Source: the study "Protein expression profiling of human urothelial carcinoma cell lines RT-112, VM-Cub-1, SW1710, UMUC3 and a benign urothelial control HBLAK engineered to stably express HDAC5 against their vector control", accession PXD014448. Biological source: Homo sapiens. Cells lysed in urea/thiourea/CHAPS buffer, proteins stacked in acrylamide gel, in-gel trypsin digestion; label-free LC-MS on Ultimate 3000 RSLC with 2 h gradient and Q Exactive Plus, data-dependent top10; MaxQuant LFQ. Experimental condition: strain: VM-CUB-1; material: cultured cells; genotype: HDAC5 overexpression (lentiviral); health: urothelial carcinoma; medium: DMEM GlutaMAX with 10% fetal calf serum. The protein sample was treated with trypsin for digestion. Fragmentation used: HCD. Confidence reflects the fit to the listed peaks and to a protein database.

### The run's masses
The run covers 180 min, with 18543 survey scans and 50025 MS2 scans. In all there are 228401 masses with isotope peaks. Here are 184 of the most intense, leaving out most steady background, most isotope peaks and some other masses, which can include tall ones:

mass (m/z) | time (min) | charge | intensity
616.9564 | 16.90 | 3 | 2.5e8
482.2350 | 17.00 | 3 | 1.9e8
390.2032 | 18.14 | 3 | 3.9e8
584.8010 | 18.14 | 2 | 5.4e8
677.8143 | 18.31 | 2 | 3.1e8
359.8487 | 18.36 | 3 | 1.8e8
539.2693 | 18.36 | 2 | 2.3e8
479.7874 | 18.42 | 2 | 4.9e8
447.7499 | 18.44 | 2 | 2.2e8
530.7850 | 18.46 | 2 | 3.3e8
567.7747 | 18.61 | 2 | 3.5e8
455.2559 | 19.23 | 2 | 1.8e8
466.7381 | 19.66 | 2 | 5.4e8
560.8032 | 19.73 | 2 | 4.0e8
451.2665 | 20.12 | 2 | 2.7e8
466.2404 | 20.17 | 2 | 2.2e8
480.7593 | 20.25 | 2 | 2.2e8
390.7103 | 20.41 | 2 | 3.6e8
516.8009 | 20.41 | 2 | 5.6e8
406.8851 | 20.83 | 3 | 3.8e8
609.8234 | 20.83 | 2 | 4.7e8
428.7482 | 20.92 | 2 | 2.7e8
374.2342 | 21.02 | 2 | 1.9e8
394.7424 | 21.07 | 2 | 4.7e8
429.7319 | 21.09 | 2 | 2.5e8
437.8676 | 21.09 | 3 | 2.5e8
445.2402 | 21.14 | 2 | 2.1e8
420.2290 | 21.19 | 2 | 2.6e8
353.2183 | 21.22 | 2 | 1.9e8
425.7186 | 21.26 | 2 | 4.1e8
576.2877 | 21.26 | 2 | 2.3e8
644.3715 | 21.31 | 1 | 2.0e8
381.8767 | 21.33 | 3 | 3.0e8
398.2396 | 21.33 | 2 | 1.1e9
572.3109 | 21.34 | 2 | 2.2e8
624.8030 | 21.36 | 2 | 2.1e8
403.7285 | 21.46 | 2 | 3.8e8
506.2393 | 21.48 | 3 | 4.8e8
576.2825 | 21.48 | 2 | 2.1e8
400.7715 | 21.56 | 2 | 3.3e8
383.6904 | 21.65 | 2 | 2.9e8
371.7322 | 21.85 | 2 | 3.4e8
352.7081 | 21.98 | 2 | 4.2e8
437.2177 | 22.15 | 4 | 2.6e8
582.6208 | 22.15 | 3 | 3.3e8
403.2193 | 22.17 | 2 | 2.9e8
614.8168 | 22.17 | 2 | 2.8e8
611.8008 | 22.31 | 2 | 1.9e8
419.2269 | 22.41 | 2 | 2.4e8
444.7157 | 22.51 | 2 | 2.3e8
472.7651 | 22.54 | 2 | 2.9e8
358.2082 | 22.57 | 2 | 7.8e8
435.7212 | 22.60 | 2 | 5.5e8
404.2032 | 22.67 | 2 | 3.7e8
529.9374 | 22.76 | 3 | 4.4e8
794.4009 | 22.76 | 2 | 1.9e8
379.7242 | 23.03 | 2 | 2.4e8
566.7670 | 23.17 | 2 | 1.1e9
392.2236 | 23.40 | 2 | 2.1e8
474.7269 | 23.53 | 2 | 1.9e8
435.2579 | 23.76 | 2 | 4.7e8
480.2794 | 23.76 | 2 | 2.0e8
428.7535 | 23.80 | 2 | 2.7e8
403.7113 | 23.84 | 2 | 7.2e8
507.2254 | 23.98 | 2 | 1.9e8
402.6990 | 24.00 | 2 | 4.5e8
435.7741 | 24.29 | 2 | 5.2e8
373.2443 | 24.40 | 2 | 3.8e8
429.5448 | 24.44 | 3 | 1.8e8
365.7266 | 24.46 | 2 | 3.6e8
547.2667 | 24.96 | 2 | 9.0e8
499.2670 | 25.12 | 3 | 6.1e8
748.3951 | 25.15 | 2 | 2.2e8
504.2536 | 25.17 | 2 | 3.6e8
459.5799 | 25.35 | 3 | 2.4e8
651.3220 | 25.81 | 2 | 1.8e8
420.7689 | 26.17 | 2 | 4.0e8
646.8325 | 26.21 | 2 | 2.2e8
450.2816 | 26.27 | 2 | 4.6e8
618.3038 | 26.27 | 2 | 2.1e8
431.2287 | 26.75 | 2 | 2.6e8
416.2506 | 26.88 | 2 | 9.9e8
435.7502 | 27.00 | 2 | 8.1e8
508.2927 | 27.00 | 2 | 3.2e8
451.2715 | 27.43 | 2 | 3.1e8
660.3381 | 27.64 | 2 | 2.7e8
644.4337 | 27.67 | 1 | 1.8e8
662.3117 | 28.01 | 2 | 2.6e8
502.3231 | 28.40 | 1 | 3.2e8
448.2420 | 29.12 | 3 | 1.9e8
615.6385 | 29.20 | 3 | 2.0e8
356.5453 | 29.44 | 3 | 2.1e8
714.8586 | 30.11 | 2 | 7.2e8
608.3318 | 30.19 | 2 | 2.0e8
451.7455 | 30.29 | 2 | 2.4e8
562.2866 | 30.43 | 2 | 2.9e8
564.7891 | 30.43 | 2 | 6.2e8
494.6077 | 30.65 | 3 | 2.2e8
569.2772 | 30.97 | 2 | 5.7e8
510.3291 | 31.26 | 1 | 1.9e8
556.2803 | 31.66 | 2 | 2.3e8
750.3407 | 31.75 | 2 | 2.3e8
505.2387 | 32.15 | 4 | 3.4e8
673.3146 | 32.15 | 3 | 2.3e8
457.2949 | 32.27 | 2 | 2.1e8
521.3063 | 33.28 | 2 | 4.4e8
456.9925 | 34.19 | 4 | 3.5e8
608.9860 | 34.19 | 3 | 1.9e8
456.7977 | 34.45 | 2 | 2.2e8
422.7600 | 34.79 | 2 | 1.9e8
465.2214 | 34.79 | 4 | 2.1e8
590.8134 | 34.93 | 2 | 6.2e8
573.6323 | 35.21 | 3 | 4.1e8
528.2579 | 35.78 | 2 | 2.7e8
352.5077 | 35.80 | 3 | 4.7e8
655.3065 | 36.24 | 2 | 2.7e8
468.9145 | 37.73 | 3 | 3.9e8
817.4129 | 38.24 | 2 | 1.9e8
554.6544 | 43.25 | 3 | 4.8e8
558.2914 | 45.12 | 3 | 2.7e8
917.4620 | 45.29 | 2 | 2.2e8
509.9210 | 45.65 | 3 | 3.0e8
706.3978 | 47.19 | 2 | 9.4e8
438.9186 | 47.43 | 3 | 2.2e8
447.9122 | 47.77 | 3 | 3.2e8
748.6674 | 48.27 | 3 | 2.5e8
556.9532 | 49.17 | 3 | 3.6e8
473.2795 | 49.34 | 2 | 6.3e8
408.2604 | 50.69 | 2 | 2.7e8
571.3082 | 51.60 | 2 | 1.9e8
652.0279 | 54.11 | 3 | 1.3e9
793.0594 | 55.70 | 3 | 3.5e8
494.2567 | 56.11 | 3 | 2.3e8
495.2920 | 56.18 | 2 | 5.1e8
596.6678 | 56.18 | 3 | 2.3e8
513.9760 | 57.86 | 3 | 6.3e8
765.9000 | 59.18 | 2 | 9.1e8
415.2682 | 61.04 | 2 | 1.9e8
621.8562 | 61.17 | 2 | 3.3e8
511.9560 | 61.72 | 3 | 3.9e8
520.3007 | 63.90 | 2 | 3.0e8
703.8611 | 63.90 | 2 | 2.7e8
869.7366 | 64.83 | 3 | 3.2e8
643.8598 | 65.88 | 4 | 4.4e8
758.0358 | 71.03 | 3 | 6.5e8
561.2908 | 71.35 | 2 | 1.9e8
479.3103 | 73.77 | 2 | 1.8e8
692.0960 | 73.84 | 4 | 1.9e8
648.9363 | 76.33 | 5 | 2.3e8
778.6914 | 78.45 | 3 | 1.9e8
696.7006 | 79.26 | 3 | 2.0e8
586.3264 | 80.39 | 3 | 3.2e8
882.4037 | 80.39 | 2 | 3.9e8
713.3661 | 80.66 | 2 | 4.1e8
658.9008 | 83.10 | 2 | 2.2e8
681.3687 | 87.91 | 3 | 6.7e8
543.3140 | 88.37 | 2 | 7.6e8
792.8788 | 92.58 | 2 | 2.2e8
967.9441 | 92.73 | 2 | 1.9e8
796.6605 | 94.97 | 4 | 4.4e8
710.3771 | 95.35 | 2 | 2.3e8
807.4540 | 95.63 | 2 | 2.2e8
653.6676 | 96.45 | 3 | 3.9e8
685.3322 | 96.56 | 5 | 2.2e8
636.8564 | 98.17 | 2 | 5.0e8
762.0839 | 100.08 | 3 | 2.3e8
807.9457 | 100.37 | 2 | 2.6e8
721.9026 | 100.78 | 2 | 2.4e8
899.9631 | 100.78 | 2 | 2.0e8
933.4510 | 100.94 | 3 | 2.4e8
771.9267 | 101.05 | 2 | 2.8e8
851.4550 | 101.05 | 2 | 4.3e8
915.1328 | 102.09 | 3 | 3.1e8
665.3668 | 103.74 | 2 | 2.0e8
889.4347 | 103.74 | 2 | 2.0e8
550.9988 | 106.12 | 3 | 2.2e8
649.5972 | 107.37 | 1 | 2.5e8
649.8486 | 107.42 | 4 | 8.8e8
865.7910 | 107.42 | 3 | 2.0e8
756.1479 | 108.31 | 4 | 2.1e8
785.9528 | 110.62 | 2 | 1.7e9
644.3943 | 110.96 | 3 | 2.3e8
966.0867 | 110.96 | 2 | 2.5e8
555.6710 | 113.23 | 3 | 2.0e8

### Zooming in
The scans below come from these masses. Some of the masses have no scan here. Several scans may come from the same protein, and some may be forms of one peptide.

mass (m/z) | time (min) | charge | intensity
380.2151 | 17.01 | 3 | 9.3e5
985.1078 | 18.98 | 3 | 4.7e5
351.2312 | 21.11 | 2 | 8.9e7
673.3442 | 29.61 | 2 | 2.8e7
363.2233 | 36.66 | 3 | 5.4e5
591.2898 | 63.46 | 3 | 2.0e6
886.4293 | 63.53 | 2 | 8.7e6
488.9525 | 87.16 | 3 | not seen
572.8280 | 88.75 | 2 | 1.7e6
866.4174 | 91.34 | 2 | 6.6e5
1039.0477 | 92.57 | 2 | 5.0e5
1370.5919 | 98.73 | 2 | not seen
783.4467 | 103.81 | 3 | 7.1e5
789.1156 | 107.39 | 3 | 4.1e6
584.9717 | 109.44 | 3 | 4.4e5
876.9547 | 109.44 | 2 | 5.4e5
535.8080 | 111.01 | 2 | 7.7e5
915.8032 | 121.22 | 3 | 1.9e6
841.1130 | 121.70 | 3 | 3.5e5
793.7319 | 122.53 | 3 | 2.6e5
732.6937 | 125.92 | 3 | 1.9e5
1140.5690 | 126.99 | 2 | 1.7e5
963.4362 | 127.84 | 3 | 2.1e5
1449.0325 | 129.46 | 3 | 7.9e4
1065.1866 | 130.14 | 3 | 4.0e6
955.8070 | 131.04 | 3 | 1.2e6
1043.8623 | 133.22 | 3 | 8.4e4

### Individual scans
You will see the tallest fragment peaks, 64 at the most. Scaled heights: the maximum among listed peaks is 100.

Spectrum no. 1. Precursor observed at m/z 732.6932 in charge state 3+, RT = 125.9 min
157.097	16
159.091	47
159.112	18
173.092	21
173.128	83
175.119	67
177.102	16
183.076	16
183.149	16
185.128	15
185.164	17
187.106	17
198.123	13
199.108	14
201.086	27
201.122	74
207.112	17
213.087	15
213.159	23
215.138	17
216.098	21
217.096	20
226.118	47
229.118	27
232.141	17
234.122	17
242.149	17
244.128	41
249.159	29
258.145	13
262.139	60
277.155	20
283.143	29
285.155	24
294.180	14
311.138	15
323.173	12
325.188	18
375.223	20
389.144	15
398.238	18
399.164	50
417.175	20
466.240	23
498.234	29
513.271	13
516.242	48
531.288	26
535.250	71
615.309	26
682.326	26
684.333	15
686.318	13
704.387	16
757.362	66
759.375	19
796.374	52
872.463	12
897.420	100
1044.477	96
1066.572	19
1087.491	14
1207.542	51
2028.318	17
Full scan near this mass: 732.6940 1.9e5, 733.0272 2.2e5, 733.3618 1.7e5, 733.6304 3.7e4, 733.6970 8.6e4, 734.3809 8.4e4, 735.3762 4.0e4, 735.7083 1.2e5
Sequences that fit:
1. EAFSVVGSVLYFTNFC[Carbamidomethyl]LDK	99%
Ion assignments: 262.139 -> y2, 375.223 -> y3, 535.250 -> y4, 682.326 -> y5, 796.374 -> y6, 897.420 -> y7, 1044.477 -> y8, 1207.542 -> y9, 201.086 -> b2, 244.128 -> y2-H2O, 183.076 -> b2-H2O, 417.175 -> b4-H2O, 516.242 -> b5-H2O, 615.309 -> b6-H2O, 759.375 -> b8-H2O, 173.092 -> a2

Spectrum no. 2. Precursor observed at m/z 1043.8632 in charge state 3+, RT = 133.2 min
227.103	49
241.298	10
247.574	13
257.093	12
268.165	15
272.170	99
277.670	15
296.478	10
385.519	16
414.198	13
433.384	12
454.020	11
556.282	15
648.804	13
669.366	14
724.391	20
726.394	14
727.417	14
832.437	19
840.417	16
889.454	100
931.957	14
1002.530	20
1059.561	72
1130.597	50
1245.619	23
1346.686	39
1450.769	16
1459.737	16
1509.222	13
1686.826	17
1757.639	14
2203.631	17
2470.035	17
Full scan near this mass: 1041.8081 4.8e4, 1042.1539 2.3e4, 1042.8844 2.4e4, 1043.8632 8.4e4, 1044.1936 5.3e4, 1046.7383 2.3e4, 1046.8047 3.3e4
Sequences that fit:
1. GLENLTLLDLSC[Carbamidomethyl]NPEITDAGIGYLFSFR isolated at M+1	85%
Ion assignments: 556.282 -> y4, 669.366 -> y5, 832.437 -> y6, 889.454 -> y7, 1002.530 -> y8, 1059.561 -> y9, 1130.597 -> y10, 1245.619 -> y11, 1346.686 -> y12, 1459.737 -> y13, 414.198 -> b4, 724.391 -> b7-NH3, 227.103 -> int PE

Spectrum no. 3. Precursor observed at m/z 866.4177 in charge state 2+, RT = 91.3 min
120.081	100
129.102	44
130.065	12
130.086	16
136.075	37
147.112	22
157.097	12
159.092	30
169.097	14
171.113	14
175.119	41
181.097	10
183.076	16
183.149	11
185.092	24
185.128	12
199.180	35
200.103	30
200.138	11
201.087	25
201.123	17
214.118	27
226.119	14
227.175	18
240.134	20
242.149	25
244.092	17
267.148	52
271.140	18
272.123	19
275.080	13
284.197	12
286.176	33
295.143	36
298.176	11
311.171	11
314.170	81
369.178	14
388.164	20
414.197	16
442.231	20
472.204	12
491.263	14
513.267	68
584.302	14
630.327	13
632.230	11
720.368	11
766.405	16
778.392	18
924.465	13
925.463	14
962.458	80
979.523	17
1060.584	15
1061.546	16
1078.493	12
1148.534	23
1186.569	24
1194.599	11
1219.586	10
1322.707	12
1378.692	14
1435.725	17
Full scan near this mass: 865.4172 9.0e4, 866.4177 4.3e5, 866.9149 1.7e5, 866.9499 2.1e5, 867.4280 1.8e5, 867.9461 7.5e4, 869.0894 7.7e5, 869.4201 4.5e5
Sequences that fit:
1. [Acetyl]-SAIQAAWPSGTEC[Carbamidomethyl]IAK	90%
Ion assignments: 147.112 -> y1, 491.263 -> y4, 962.458 -> y9, 1148.534 -> y10, 1219.586 -> y11, 201.087 -> b2, 314.170 -> b3, 442.231 -> b4, 513.267 -> b5, 584.302 -> b6, 129.102 -> y1-H2O, 130.086 -> y1-NH3, 200.138 -> y2-H2O, 201.123 -> y2-NH3, 183.076 -> b2-H2O, 286.176 -> a3, 271.140 -> int QAA, 472.204 -> int PSGTE, 632.230 -> int PSGTEC[Carbamidomethyl], 159.092 -> W immonium

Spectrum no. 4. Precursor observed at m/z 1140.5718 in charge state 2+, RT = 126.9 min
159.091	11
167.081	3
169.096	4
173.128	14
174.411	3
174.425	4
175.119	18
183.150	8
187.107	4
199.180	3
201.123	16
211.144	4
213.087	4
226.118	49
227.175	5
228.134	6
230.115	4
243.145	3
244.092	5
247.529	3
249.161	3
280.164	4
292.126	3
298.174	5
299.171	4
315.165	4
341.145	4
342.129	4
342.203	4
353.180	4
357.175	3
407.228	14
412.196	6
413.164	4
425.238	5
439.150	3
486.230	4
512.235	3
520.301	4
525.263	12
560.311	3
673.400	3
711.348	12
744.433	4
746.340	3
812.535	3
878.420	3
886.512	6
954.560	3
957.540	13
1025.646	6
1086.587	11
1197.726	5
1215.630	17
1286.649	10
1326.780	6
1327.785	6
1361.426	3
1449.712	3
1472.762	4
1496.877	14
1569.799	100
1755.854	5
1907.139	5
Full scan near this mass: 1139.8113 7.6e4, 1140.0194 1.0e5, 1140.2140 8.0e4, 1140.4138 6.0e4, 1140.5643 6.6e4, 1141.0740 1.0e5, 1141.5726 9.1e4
Sequences that fit:
1. ALDPQWPWAEEAAAALANLSR	99%
Ion assignments: 175.119 -> y1, 560.311 -> y5, 673.400 -> y6, 744.433 -> y7, 886.512 -> y9, 957.540 -> y10, 1086.587 -> y11, 1215.630 -> y12, 1286.649 -> y13, 1472.762 -> y14, 1569.799 -> y15, 1755.854 -> y16, 525.263 -> b5, 711.348 -> b6, 173.128 -> int LS-CO, 201.123 -> int LS, 213.087 -> int DP, 226.118 -> int PQ, 228.134 -> int NL, 299.171 -> int LAN, 315.165 -> int NLS, 341.145 -> int DPQ, 412.196 -> int PQW, 159.091 -> W immonium

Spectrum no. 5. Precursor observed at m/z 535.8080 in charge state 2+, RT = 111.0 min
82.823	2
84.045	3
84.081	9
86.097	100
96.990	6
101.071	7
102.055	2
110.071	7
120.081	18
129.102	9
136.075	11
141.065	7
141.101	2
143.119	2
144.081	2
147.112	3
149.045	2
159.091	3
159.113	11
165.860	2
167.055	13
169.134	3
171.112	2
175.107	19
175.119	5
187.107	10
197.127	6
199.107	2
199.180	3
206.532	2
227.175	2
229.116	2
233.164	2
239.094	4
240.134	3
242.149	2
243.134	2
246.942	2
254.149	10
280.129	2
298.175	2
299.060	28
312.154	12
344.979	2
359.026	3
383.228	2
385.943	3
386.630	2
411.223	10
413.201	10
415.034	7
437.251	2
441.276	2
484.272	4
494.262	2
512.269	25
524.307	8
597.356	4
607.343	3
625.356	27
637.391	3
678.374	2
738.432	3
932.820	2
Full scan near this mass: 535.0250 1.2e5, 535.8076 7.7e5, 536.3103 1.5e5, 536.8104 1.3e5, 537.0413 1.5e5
Sequences that fit:
1. TPVDVILASVG	99%
Ion assignments: 175.107 -> y2, 199.107 -> b2, 298.175 -> b3, 413.201 -> b4, 512.269 -> b5, 625.356 -> b6, 738.432 -> b7, 494.262 -> b5-H2O, 607.343 -> b6-H2O, 171.112 -> a2, 484.272 -> a5, 597.356 -> a6, 159.113 -> int SV-CO, 169.134 -> int PV-CO, 187.107 -> int SV, 197.127 -> int PV, 199.180 -> int IL-CO, 227.175 -> int IL, 312.154 -> int PVD, 411.223 -> int PVDV, 524.307 -> int PVDVI, 637.391 -> int PVDVIL, 86.097 -> L/I immonium

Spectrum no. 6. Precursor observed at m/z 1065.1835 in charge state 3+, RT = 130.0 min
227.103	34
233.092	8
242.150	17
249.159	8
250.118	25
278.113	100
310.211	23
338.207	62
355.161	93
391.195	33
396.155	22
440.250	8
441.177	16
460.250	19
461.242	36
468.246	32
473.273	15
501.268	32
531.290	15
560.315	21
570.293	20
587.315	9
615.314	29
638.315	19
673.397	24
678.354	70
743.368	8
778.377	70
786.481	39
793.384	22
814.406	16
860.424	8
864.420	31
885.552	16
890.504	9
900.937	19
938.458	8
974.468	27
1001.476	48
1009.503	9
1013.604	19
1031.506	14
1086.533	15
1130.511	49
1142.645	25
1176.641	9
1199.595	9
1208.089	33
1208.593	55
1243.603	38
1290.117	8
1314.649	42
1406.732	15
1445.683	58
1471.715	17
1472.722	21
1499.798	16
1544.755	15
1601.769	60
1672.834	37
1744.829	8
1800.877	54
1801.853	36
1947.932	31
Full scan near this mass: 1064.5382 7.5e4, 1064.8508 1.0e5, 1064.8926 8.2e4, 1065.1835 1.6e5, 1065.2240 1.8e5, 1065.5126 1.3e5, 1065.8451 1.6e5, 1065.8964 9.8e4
Sequences that fit: unidentified

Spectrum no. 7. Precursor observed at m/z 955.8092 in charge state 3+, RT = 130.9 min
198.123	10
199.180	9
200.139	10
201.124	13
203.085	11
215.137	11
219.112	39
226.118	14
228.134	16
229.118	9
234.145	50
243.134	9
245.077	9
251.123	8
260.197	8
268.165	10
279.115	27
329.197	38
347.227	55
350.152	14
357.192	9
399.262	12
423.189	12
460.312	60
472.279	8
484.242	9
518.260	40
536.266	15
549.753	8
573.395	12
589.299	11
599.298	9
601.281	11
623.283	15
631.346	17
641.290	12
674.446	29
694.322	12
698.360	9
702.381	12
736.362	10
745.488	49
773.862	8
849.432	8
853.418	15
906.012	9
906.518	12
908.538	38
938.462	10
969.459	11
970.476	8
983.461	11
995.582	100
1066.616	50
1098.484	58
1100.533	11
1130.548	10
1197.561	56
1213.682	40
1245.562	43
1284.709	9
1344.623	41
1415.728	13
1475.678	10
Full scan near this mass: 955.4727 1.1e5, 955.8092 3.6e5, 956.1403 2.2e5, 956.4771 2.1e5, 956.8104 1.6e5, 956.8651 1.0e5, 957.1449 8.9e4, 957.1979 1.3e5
Sequences that fit:
1. [Acetyl]-VDLTQVM[Oxidation]DDEVFMAFASYATIILSK	55%
2. [Acetyl]-VDLTQVMDDEVFM[Oxidation]AFASYATIILSK	35%
Localization is not certain.
Ion assignments for the leading candidate: 234.145 -> y2, 347.227 -> y3, 460.312 -> y4, 573.395 -> y5, 674.446 -> y6, 745.488 -> y7, 908.538 -> y8, 995.582 -> y9, 1066.616 -> y10, 1213.682 -> y11, 1284.709 -> y12, 599.298 -> b5, 698.360 -> b6, 229.118 -> a2, 350.152 -> int FMA, 399.262 -> int ATII, 423.189 -> int SYAT

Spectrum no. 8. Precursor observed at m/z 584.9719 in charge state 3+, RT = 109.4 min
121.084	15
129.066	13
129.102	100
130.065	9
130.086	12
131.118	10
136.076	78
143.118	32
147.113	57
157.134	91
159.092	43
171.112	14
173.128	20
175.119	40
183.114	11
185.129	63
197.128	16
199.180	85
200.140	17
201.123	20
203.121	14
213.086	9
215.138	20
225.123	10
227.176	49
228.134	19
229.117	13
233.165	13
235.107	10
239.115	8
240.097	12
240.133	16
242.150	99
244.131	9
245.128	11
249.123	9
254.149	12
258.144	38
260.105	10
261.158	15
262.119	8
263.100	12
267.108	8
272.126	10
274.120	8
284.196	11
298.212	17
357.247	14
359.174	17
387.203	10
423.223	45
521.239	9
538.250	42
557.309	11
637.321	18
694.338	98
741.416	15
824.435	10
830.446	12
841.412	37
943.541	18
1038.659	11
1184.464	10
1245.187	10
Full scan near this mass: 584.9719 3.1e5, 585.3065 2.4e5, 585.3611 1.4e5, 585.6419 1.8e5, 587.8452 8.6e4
Sequences that fit:
1. ALLQMVQQFGVDFEK	99%
Ion assignments: 147.113 -> y1, 423.223 -> y3, 538.250 -> y4, 637.321 -> y5, 694.338 -> y6, 841.412 -> y7, 185.129 -> b2, 298.212 -> b3, 557.309 -> b5, 129.102 -> y1-H2O, 130.086 -> y1-NH3, 258.144 -> y2-H2O, 157.134 -> a2, 272.126 -> int GVD, 359.174 -> int QMV

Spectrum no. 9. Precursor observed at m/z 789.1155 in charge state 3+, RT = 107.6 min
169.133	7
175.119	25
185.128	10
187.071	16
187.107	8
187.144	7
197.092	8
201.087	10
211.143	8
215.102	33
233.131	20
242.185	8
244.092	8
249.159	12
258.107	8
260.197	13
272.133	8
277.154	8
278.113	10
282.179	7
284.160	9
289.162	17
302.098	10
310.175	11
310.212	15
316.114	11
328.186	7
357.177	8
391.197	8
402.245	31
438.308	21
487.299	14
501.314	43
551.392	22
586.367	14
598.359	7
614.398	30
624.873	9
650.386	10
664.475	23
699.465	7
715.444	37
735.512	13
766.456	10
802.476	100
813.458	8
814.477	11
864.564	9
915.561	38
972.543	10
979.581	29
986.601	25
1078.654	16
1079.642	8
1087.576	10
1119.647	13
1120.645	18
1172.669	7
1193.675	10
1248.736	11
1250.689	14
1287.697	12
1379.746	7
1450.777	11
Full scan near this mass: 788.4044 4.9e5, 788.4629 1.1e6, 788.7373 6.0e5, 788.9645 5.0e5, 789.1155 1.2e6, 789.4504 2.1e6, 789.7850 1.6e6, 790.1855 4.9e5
Sequences that fit:
1. KPLVIIAEDVDGEALSTLVLNR	99%
Ion assignments: 175.119 -> y1, 289.162 -> y2, 402.245 -> y3, 501.314 -> y4, 614.398 -> y5, 715.444 -> y6, 802.476 -> y7, 915.561 -> y8, 986.601 -> y9, 1172.669 -> y11, 1287.697 -> y12, 438.308 -> b4, 551.392 -> b5, 664.475 -> b6, 735.512 -> b7, 979.581 -> b9, 1078.654 -> b10, 1193.675 -> b11, 1250.689 -> b12, 1379.746 -> b13, 1450.777 -> b14, 272.133 -> y2-NH3, 211.143 -> b4-NH3(2+), 185.128 -> int IA, 187.071 -> int GE, 187.107 -> int DV-CO, 201.087 -> int AE, 215.102 -> int DV, 258.107 -> int GEA, 302.098 -> int DGE, 310.212 -> int PLV, 316.114 -> int AED
Likely co-fragmented peptide: M[Oxidation]LPTIIADNAGYDSADLVAQLR, charge 3, m/z 788.40; its peaks: 487.299 -> y4, 586.367 -> y5, 814.477 -> y7, 972.543 -> y9, 1087.576 -> y10

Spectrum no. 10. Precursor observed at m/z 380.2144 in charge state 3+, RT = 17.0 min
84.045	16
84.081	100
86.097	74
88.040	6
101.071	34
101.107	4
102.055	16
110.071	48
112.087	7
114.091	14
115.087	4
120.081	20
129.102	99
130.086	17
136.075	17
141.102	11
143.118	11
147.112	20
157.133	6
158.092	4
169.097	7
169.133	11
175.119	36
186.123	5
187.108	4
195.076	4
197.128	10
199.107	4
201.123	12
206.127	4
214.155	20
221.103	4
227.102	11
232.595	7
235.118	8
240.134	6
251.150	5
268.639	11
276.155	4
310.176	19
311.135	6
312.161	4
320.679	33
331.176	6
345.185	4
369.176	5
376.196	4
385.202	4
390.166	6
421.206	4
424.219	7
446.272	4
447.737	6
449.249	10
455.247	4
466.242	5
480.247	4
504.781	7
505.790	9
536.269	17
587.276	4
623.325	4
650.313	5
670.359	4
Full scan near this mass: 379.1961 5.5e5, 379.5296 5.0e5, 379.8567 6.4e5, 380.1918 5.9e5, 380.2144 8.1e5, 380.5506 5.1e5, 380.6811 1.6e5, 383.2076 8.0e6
Sequences that fit:
1. QLNLSHGTLR	45%
2. LFDLLYPEK isolated at M+1	10%
More than one sequence is compatible with the scan.
Ion assignments for the leading candidate: 175.119 -> y1, 446.272 -> y4, 670.359 -> y6, 449.249 -> y8(2+), 505.790 -> y9(2+), 158.092 -> y1-NH3, 186.123 -> y3-H2O(2+), 101.071 -> a1, 214.155 -> a2, 84.045 -> Q-NH3 immonium, 86.097 -> L/I immonium, 110.071 -> H immonium, 112.087 -> R-NH3 immonium

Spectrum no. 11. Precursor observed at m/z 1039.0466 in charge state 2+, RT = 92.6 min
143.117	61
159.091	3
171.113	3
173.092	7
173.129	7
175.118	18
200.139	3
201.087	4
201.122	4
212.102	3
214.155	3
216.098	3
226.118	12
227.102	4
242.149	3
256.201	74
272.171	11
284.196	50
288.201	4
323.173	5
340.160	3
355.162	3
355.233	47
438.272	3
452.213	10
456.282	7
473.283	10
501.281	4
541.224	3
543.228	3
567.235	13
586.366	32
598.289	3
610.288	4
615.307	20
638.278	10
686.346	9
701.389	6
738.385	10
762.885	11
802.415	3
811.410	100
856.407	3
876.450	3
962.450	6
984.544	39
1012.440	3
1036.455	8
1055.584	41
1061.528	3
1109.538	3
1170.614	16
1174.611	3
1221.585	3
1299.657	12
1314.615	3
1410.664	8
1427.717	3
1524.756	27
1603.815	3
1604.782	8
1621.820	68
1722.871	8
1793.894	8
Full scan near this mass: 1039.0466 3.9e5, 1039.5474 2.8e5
Sequences that fit:
1. [Carbamidomethyl]-ILATPPQEDAPSVDIANIR	85%
Ion assignments: 175.118 -> y1, 288.201 -> y2, 473.283 -> y4, 586.366 -> y5, 701.389 -> y6, 984.544 -> y9, 1055.584 -> y10, 1170.614 -> y11, 1299.657 -> y12, 1427.717 -> y13, 1524.756 -> y14, 762.885 -> y14(2+), 1621.820 -> y15, 811.410 -> y15(2+), 1722.871 -> y16, 1793.894 -> y17, 171.113 -> b1, 284.196 -> b2, 355.233 -> b3, 456.282 -> b4, 1410.664 -> y13-NH3, 1603.815 -> y15-H2O, 1604.782 -> y15-NH3, 802.415 -> y15-H2O(2+), 438.272 -> b4-H2O, 143.117 -> a1, 256.201 -> a2, 173.092 -> int AT, 226.118 -> int PQ, 323.173 -> int PPQ, 355.162 -> int PQE, 452.213 -> int PPQE, 541.224 -> int PQEDA, 638.278 -> int PPQEDA

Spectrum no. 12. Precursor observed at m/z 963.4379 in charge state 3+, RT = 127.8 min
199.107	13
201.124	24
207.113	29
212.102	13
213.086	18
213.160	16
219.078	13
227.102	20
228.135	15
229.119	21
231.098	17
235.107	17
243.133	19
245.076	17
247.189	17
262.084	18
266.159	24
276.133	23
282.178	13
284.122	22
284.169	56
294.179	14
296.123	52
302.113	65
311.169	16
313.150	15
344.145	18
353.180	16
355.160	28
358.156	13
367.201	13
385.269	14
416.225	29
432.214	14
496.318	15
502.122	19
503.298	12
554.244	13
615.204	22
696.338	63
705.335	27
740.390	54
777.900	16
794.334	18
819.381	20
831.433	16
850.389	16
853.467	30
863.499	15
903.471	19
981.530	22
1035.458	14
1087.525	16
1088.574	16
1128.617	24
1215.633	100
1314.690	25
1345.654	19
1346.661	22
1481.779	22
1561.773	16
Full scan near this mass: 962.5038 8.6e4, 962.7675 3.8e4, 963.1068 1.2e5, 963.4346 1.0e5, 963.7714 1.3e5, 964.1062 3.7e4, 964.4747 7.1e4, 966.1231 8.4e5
Sequences that fit:
1. ETTC[Carbamidomethyl]TDLDGFWDMVSFQIEDVIHK isolated at M+2	90%
Ion assignments: 284.169 -> y2, 496.318 -> y4, 740.390 -> y6, 853.467 -> y7, 981.530 -> y8, 1128.617 -> y9, 1215.633 -> y10, 1314.690 -> y11, 231.098 -> b2, 266.159 -> y2-H2O, 213.086 -> b2-H2O, 344.145 -> int DLD, 358.156 -> int IED

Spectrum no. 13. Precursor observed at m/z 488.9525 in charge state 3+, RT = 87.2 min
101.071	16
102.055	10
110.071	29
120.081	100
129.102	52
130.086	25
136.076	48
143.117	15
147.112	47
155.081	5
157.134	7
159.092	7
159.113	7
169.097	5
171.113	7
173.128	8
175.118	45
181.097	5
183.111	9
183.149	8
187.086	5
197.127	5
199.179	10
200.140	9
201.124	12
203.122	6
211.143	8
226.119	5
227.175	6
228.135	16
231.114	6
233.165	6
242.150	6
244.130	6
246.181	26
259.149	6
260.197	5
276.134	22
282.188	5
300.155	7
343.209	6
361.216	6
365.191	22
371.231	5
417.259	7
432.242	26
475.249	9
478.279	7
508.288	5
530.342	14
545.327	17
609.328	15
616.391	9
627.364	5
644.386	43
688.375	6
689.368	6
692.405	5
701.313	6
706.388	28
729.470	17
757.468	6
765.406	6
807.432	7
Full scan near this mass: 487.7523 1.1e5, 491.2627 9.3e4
Sequences that fit:
1. LNHLLTDILADVK	99%
Ion assignments: 147.112 -> y1, 246.181 -> y2, 432.242 -> y4, 545.327 -> y5, 228.135 -> b2, 365.191 -> b3, 478.279 -> b4, 692.405 -> b6, 807.432 -> b7, 129.102 -> y1-H2O, 130.086 -> y1-NH3, 200.140 -> a2, 300.155 -> int LAD, 110.071 -> H immonium

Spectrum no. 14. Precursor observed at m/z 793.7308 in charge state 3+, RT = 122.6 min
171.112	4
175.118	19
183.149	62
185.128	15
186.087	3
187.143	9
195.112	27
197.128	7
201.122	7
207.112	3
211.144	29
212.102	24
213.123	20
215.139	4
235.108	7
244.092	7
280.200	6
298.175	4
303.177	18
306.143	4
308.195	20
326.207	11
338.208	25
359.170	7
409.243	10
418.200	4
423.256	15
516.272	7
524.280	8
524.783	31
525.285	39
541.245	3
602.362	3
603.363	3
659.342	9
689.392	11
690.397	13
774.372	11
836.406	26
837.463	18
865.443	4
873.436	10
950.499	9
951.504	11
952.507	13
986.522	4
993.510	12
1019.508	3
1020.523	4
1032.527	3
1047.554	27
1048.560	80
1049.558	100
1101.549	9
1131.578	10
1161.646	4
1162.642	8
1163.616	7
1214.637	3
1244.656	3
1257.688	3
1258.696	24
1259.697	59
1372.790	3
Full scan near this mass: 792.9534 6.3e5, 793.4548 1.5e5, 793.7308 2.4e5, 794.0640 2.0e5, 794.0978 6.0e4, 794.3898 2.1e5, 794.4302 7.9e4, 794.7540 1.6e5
Sequences that fit:
1. [Gln->pyro-Glu]-QILAADAGADAGQLDLVDQIDQR	90%
Ion assignments: 175.118 -> y1, 303.177 -> y2, 418.200 -> y3, 659.342 -> y5, 774.372 -> y6, 873.436 -> y7, 986.522 -> y8, 1101.549 -> y9, 1214.637 -> y10, 338.208 -> b3, 409.243 -> b4, 207.112 -> b2-H2O, 197.128 -> a2

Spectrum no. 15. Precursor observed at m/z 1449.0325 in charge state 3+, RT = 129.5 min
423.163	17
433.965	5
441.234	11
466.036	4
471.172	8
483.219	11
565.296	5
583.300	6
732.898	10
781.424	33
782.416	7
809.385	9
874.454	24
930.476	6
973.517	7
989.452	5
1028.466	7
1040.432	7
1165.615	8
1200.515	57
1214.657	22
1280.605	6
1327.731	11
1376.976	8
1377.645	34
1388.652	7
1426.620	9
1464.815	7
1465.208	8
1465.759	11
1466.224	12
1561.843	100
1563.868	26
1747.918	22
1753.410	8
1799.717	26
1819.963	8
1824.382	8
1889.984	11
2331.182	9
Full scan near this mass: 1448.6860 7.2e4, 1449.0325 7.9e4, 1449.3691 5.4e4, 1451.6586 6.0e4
Sequences that fit:
1. TLPPSSNPTGAEFDPEEDEPTLEAAWPHLQLVYEFFLR isolated at M+2	80%
2. TLPPSSN[Deamidated]PTGAEFDPEEDEPTLEAAWPHLQLVYEFFLR isolated at M+1	10%
The 1 Da shift has two readings: isotope or deamidation.
Ion assignments for the leading candidate: 874.454 -> y6, 973.517 -> y7, 1214.657 -> y9, 1327.731 -> y10, 1464.815 -> y11, 732.898 -> y11(2+), 1561.843 -> y12, 781.424 -> y12(2+), 1747.918 -> y13, 1889.984 -> y15, 1165.615 -> y19(2+), 1465.208 -> y24(2+), 1376.976 -> y36(3+), 583.300 -> b6, 565.296 -> b6-H2O, 441.234 -> int EPTL, 471.172 -> int DPEE, 483.219 -> int PPSSN

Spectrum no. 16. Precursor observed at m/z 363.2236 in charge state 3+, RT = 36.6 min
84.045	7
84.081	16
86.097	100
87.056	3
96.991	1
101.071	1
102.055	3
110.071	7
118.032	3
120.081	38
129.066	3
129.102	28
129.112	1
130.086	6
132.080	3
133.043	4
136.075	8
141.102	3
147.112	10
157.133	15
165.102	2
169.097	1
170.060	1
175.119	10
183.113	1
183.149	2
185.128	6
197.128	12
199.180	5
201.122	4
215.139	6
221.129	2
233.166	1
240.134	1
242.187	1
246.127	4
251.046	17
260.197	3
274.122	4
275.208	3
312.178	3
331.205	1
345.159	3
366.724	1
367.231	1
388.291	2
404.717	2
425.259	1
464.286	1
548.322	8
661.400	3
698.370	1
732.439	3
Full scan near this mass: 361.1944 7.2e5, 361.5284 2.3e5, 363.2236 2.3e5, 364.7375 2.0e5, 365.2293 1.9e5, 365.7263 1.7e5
Sequences that fit:
1. ELLALC[Carbamidomethyl]LKK	99%
Ion assignments: 147.112 -> y1, 275.208 -> y2, 388.291 -> y3, 548.322 -> y4, 661.400 -> y5, 331.205 -> y5(2+), 732.439 -> y6, 366.724 -> y6(2+), 129.102 -> y1-H2O, 130.086 -> y1-NH3, 102.055 -> a1, 215.139 -> a2, 345.159 -> int ALC[Carbamidomethyl], 84.045 -> E-H2O immonium, 84.081 -> K-NH3 immonium, 86.097 -> L/I immonium, 133.043 -> C(cam) immonium

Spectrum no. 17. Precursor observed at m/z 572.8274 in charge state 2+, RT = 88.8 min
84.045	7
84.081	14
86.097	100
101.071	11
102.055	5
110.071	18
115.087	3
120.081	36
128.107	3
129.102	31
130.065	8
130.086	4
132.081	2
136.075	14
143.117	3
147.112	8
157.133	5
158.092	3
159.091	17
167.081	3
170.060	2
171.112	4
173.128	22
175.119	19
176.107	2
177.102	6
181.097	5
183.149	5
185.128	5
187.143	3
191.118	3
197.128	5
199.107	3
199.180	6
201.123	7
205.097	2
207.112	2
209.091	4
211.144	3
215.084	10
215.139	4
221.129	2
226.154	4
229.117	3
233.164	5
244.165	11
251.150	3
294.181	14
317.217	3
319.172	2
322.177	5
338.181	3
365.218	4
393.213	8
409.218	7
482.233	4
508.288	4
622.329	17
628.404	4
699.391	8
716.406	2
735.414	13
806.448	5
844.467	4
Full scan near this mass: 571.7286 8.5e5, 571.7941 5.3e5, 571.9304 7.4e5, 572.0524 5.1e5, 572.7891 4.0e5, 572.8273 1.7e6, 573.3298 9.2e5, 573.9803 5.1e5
Sequences that fit:
1. QPLALNVAYR	99%
Ion assignments: 175.119 -> y1, 338.181 -> y2, 409.218 -> y3, 508.288 -> y4, 622.329 -> y5, 735.414 -> y6, 806.448 -> y7, 158.092 -> y1-NH3, 209.091 -> b2-NH3, 322.177 -> b3-NH3, 393.213 -> b4-NH3, 101.071 -> a1, 84.045 -> Q-NH3 immonium, 86.097 -> L/I immonium, 136.075 -> Y immonium

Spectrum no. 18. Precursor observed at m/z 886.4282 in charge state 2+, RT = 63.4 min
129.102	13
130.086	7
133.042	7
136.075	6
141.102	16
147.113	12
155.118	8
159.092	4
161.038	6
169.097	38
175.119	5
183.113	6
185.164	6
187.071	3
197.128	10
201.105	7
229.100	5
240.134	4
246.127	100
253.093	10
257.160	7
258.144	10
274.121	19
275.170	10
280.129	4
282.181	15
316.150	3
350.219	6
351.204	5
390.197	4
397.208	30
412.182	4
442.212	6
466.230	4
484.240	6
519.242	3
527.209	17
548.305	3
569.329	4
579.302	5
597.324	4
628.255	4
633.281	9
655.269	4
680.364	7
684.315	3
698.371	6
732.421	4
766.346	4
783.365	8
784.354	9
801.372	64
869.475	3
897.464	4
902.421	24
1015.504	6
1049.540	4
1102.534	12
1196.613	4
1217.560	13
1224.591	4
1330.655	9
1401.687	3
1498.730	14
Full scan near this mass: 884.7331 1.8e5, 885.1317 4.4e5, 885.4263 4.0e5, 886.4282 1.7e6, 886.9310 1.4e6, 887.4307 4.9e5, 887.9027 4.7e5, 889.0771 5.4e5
Sequences that fit:
1. C[Carbamidomethyl]IPALDSLTPANEDQK	99%
Ion assignments: 147.113 -> y1, 275.170 -> y2, 390.197 -> y3, 519.242 -> y4, 633.281 -> y5, 801.372 -> y7, 902.421 -> y8, 1015.504 -> y9, 1102.534 -> y10, 1217.560 -> y11, 1330.655 -> y12, 1401.687 -> y13, 1498.730 -> y14, 274.121 -> b2, 442.212 -> b4, 129.102 -> y1-H2O, 130.086 -> y1-NH3, 257.160 -> y2-H2O, 258.144 -> y2-NH3, 783.365 -> y7-H2O, 784.354 -> y7-NH3, 133.042 -> a1, 246.127 -> a2, 141.102 -> int PA-CO, 169.097 -> int PA, 282.181 -> int IPA, 316.150 -> int LDS, 397.208 -> int PALD, 412.182 -> int PANE, 484.240 -> int PALDS, 527.209 -> int PANED, 597.324 -> int PALDSL, 655.269 -> int PANEDQ

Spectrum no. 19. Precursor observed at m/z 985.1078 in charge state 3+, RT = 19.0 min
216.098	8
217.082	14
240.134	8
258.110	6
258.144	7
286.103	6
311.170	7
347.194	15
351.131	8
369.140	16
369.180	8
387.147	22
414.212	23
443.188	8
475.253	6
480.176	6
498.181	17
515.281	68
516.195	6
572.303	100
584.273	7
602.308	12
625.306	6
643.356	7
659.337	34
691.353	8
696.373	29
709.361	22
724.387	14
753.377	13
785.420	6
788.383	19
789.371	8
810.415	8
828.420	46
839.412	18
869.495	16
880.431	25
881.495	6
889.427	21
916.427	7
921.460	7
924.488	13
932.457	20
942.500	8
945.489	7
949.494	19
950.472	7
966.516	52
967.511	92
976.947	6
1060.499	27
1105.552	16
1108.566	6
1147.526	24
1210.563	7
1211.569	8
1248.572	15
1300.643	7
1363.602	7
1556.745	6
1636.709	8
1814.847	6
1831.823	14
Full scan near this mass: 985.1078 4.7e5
Sequences that fit:
1. ESSTESSQSAKPVSGQDTSGNTEGSPAAEK	90%
Ion assignments: 347.194 -> y3, 515.281 -> y5, 258.144 -> y5(2+), 602.308 -> y6, 659.337 -> y7, 788.383 -> y8, 889.427 -> y9, 1060.499 -> y11, 1147.526 -> y12, 1248.572 -> y13, 1363.602 -> y14, 1831.823 -> y19, 916.427 -> y19(2+), 1210.563 -> y25(2+), 217.082 -> b2, 286.103 -> b3-H2O, 387.147 -> b4-H2O, 516.195 -> b5-H2O, 240.134 -> int PAA, 369.180 -> int PAAE

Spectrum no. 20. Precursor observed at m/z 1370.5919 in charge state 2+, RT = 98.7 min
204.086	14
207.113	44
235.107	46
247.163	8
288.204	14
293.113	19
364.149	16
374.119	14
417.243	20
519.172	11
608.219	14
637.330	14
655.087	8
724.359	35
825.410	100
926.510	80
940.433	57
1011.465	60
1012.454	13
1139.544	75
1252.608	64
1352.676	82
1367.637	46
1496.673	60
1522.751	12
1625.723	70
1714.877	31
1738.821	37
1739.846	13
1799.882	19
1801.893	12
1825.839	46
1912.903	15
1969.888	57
Sequences that fit:
1. AYEEDYGSSLEEDIQADTSGYLER	99%
Ion assignments: 417.243 -> y3, 637.330 -> y5, 724.359 -> y6, 825.410 -> y7, 940.433 -> y8, 1011.465 -> y9, 1139.544 -> y10, 1252.608 -> y11, 1367.637 -> y12, 1496.673 -> y13, 1625.723 -> y14, 1738.821 -> y15, 1825.839 -> y16, 1969.888 -> y18, 235.107 -> b2, 364.149 -> b3, 608.219 -> b5, 207.113 -> a2, 293.113 -> int YE, 374.119 -> int EED

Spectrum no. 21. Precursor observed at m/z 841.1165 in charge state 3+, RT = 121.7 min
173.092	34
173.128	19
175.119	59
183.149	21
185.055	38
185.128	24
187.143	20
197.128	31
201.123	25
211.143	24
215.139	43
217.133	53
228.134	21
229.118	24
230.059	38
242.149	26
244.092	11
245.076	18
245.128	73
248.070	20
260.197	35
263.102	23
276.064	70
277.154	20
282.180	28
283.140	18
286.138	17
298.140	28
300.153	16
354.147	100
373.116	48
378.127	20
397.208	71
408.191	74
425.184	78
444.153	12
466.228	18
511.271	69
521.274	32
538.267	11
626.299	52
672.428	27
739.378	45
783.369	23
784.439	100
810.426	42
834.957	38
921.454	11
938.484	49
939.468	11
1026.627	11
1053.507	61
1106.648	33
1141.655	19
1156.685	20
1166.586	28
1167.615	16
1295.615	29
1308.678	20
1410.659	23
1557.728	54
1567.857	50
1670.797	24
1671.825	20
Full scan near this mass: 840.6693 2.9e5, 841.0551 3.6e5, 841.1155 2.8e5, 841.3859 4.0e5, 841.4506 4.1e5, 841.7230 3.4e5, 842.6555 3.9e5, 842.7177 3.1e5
Sequences that fit:
1. C[Pyro-carbamidomethyl]IPALDSLTPANEDQKIGIEIIK	40%
Ion assignments: 260.197 -> y2, 187.143 -> y3(2+), 672.428 -> y6, 1156.685 -> y10, 1567.857 -> y14, 784.439 -> y14(2+), 834.957 -> y15(2+), 354.147 -> b3, 425.184 -> b4, 538.267 -> b5, 282.180 -> int IPA, 283.140 -> int PAN, 300.153 -> int ALD, 397.208 -> int PALD

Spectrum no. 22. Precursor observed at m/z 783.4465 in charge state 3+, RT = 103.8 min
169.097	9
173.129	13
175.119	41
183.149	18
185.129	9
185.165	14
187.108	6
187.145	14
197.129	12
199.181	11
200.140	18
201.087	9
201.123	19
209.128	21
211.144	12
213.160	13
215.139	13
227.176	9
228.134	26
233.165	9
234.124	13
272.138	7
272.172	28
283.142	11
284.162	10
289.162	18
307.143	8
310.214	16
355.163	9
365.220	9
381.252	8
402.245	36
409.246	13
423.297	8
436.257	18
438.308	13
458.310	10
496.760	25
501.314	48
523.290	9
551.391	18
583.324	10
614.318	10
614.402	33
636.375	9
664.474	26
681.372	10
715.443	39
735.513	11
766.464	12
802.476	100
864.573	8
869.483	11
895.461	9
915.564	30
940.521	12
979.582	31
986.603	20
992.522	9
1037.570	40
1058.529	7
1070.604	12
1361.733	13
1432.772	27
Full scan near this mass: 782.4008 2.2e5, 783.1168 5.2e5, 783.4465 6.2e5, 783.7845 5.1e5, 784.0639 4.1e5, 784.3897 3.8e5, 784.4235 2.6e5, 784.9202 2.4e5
Sequences that fit: none found

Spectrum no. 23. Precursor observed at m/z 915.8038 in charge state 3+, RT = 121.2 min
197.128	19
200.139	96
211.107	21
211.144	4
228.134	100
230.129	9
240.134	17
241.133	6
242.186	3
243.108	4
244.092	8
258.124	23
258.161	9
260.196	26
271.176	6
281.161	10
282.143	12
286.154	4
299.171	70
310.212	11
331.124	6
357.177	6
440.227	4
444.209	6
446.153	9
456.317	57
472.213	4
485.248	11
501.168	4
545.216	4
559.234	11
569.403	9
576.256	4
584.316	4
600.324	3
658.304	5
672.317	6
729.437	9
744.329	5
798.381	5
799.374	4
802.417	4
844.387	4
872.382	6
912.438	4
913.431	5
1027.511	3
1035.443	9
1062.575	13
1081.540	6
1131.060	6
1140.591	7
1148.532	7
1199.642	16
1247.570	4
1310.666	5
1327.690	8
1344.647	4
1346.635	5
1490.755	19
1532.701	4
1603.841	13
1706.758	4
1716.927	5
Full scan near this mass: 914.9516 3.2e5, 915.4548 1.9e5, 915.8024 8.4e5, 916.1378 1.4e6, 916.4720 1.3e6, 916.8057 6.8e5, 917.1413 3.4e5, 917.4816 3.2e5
Sequences that fit:
1. NLAWVDSDQLLYQHFWC[Carbamidomethyl]LPVIK	99%
Ion assignments: 260.196 -> y2, 456.317 -> y4, 569.403 -> y5, 729.437 -> y6, 1062.575 -> y8, 1199.642 -> y9, 600.324 -> y9(2+), 1327.690 -> y10, 1490.755 -> y11, 1603.841 -> y12, 802.417 -> y12(2+), 1716.927 -> y13, 1081.540 -> y17(2+), 1131.060 -> y18(2+), 228.134 -> b2, 299.171 -> b3, 485.248 -> b4, 584.316 -> b5, 242.186 -> y2-H2O, 1310.666 -> y10-NH3, 211.107 -> b2-NH3, 281.161 -> b3-H2O, 282.143 -> b3-NH3, 200.139 -> a2, 271.176 -> a3, 197.128 -> int PV, 211.144 -> int LP, 230.129 -> int AW-CO, 244.092 -> int DQ, 258.124 -> int AW, 258.161 -> int WV-CO, 286.154 -> int WV, 310.212 -> int LPV, 331.124 -> int SDQ, 357.177 -> int DQL, 444.209 -> int SDQL, 446.153 -> int DSDQ, 576.256 -> int YQHF

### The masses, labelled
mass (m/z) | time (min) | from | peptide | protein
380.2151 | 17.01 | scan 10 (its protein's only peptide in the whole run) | QLNLSHGTLR (only a guess) | PRAMEF19, if the peptide is right (rests on one peptide)
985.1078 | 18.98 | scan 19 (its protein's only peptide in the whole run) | ESSTESSQSAKPVSGQDTSGNTEGSPAAEK | CLCC1 (rests on one peptide)
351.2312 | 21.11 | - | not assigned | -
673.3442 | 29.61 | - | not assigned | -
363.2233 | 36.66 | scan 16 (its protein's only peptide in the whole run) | ELLALC[Carbamidomethyl]LKK | NMD3 (rests on one peptide)
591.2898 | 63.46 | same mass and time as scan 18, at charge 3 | C[Carbamidomethyl]IPALDSLTPANEDQK | HSPD1
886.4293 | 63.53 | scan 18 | C[Carbamidomethyl]IPALDSLTPANEDQK | HSPD1
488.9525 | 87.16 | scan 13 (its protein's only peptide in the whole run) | LNHLLTDILADVK | HAUS3 (rests on one peptide)
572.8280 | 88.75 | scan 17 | QPLALNVAYR | ILF2
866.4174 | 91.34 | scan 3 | [Acetyl]-SAIQAAWPSGTEC[Carbamidomethyl]IAK | CSK
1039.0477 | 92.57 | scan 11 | [Carbamidomethyl]-ILATPPQEDAPSVDIANIR | TKT
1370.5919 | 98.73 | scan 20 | AYEEDYGSSLEEDIQADTSGYLER | ANXA8 (or a close relative)
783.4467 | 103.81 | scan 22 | not assigned | -
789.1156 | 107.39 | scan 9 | KPLVIIAEDVDGEALSTLVLNR | HSPD1
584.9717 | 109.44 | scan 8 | ALLQMVQQFGVDFEK | DNM2
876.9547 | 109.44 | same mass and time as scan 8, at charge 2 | ALLQMVQQFGVDFEK | DNM2
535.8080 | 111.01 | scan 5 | TPVDVILASVG | COPG2
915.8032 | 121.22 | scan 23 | NLAWVDSDQLLYQHFWC[Carbamidomethyl]LPVIK | MRPL37
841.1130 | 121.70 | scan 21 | C[Pyro-carbamidomethyl]IPALDSLTPANEDQKIGIEIIK (only a guess) | HSPD1, if the peptide is right
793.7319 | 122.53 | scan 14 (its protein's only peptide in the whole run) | [Gln->pyro-Glu]-QILAADAGADAGQLDLVDQIDQR | ZBTB7A (rests on one peptide)
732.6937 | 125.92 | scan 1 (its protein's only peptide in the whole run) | EAFSVVGSVLYFTNFC[Carbamidomethyl]LDK | ZCCHC8 (rests on one peptide)
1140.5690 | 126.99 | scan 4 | ALDPQWPWAEEAAAALANLSR | HGH1
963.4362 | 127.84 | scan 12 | ETTC[Carbamidomethyl]TDLDGFWDMVSFQIEDVIHK isolated at M+2 | DLGAP5
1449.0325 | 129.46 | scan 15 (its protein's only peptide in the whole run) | TLPPSSNPTGAEFDPEEDEPTLEAAWPHLQLVYEFFLR isolated at M+2 (uncertain) | PPP2R5C (or a close relative) (rests on one peptide)
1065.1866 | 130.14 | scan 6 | not assigned | -
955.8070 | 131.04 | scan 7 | [Acetyl]-VDLTQVM[Oxidation]DDEVFMAFASYATIILSK (site uncertain) | MGST1
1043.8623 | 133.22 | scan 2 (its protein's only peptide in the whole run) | GLENLTLLDLSC[Carbamidomethyl]NPEITDAGIGYLFSFR isolated at M+1 | LRRC42 (rests on one peptide)

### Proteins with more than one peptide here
- Scans 9 and 18: 2 peptides of 60 kDa heat shock protein, mitochondrial (HSPD1, P10809). These scans cover residues 269-290 and 447-462 of its 573 residues. Scan 21 may belong here too.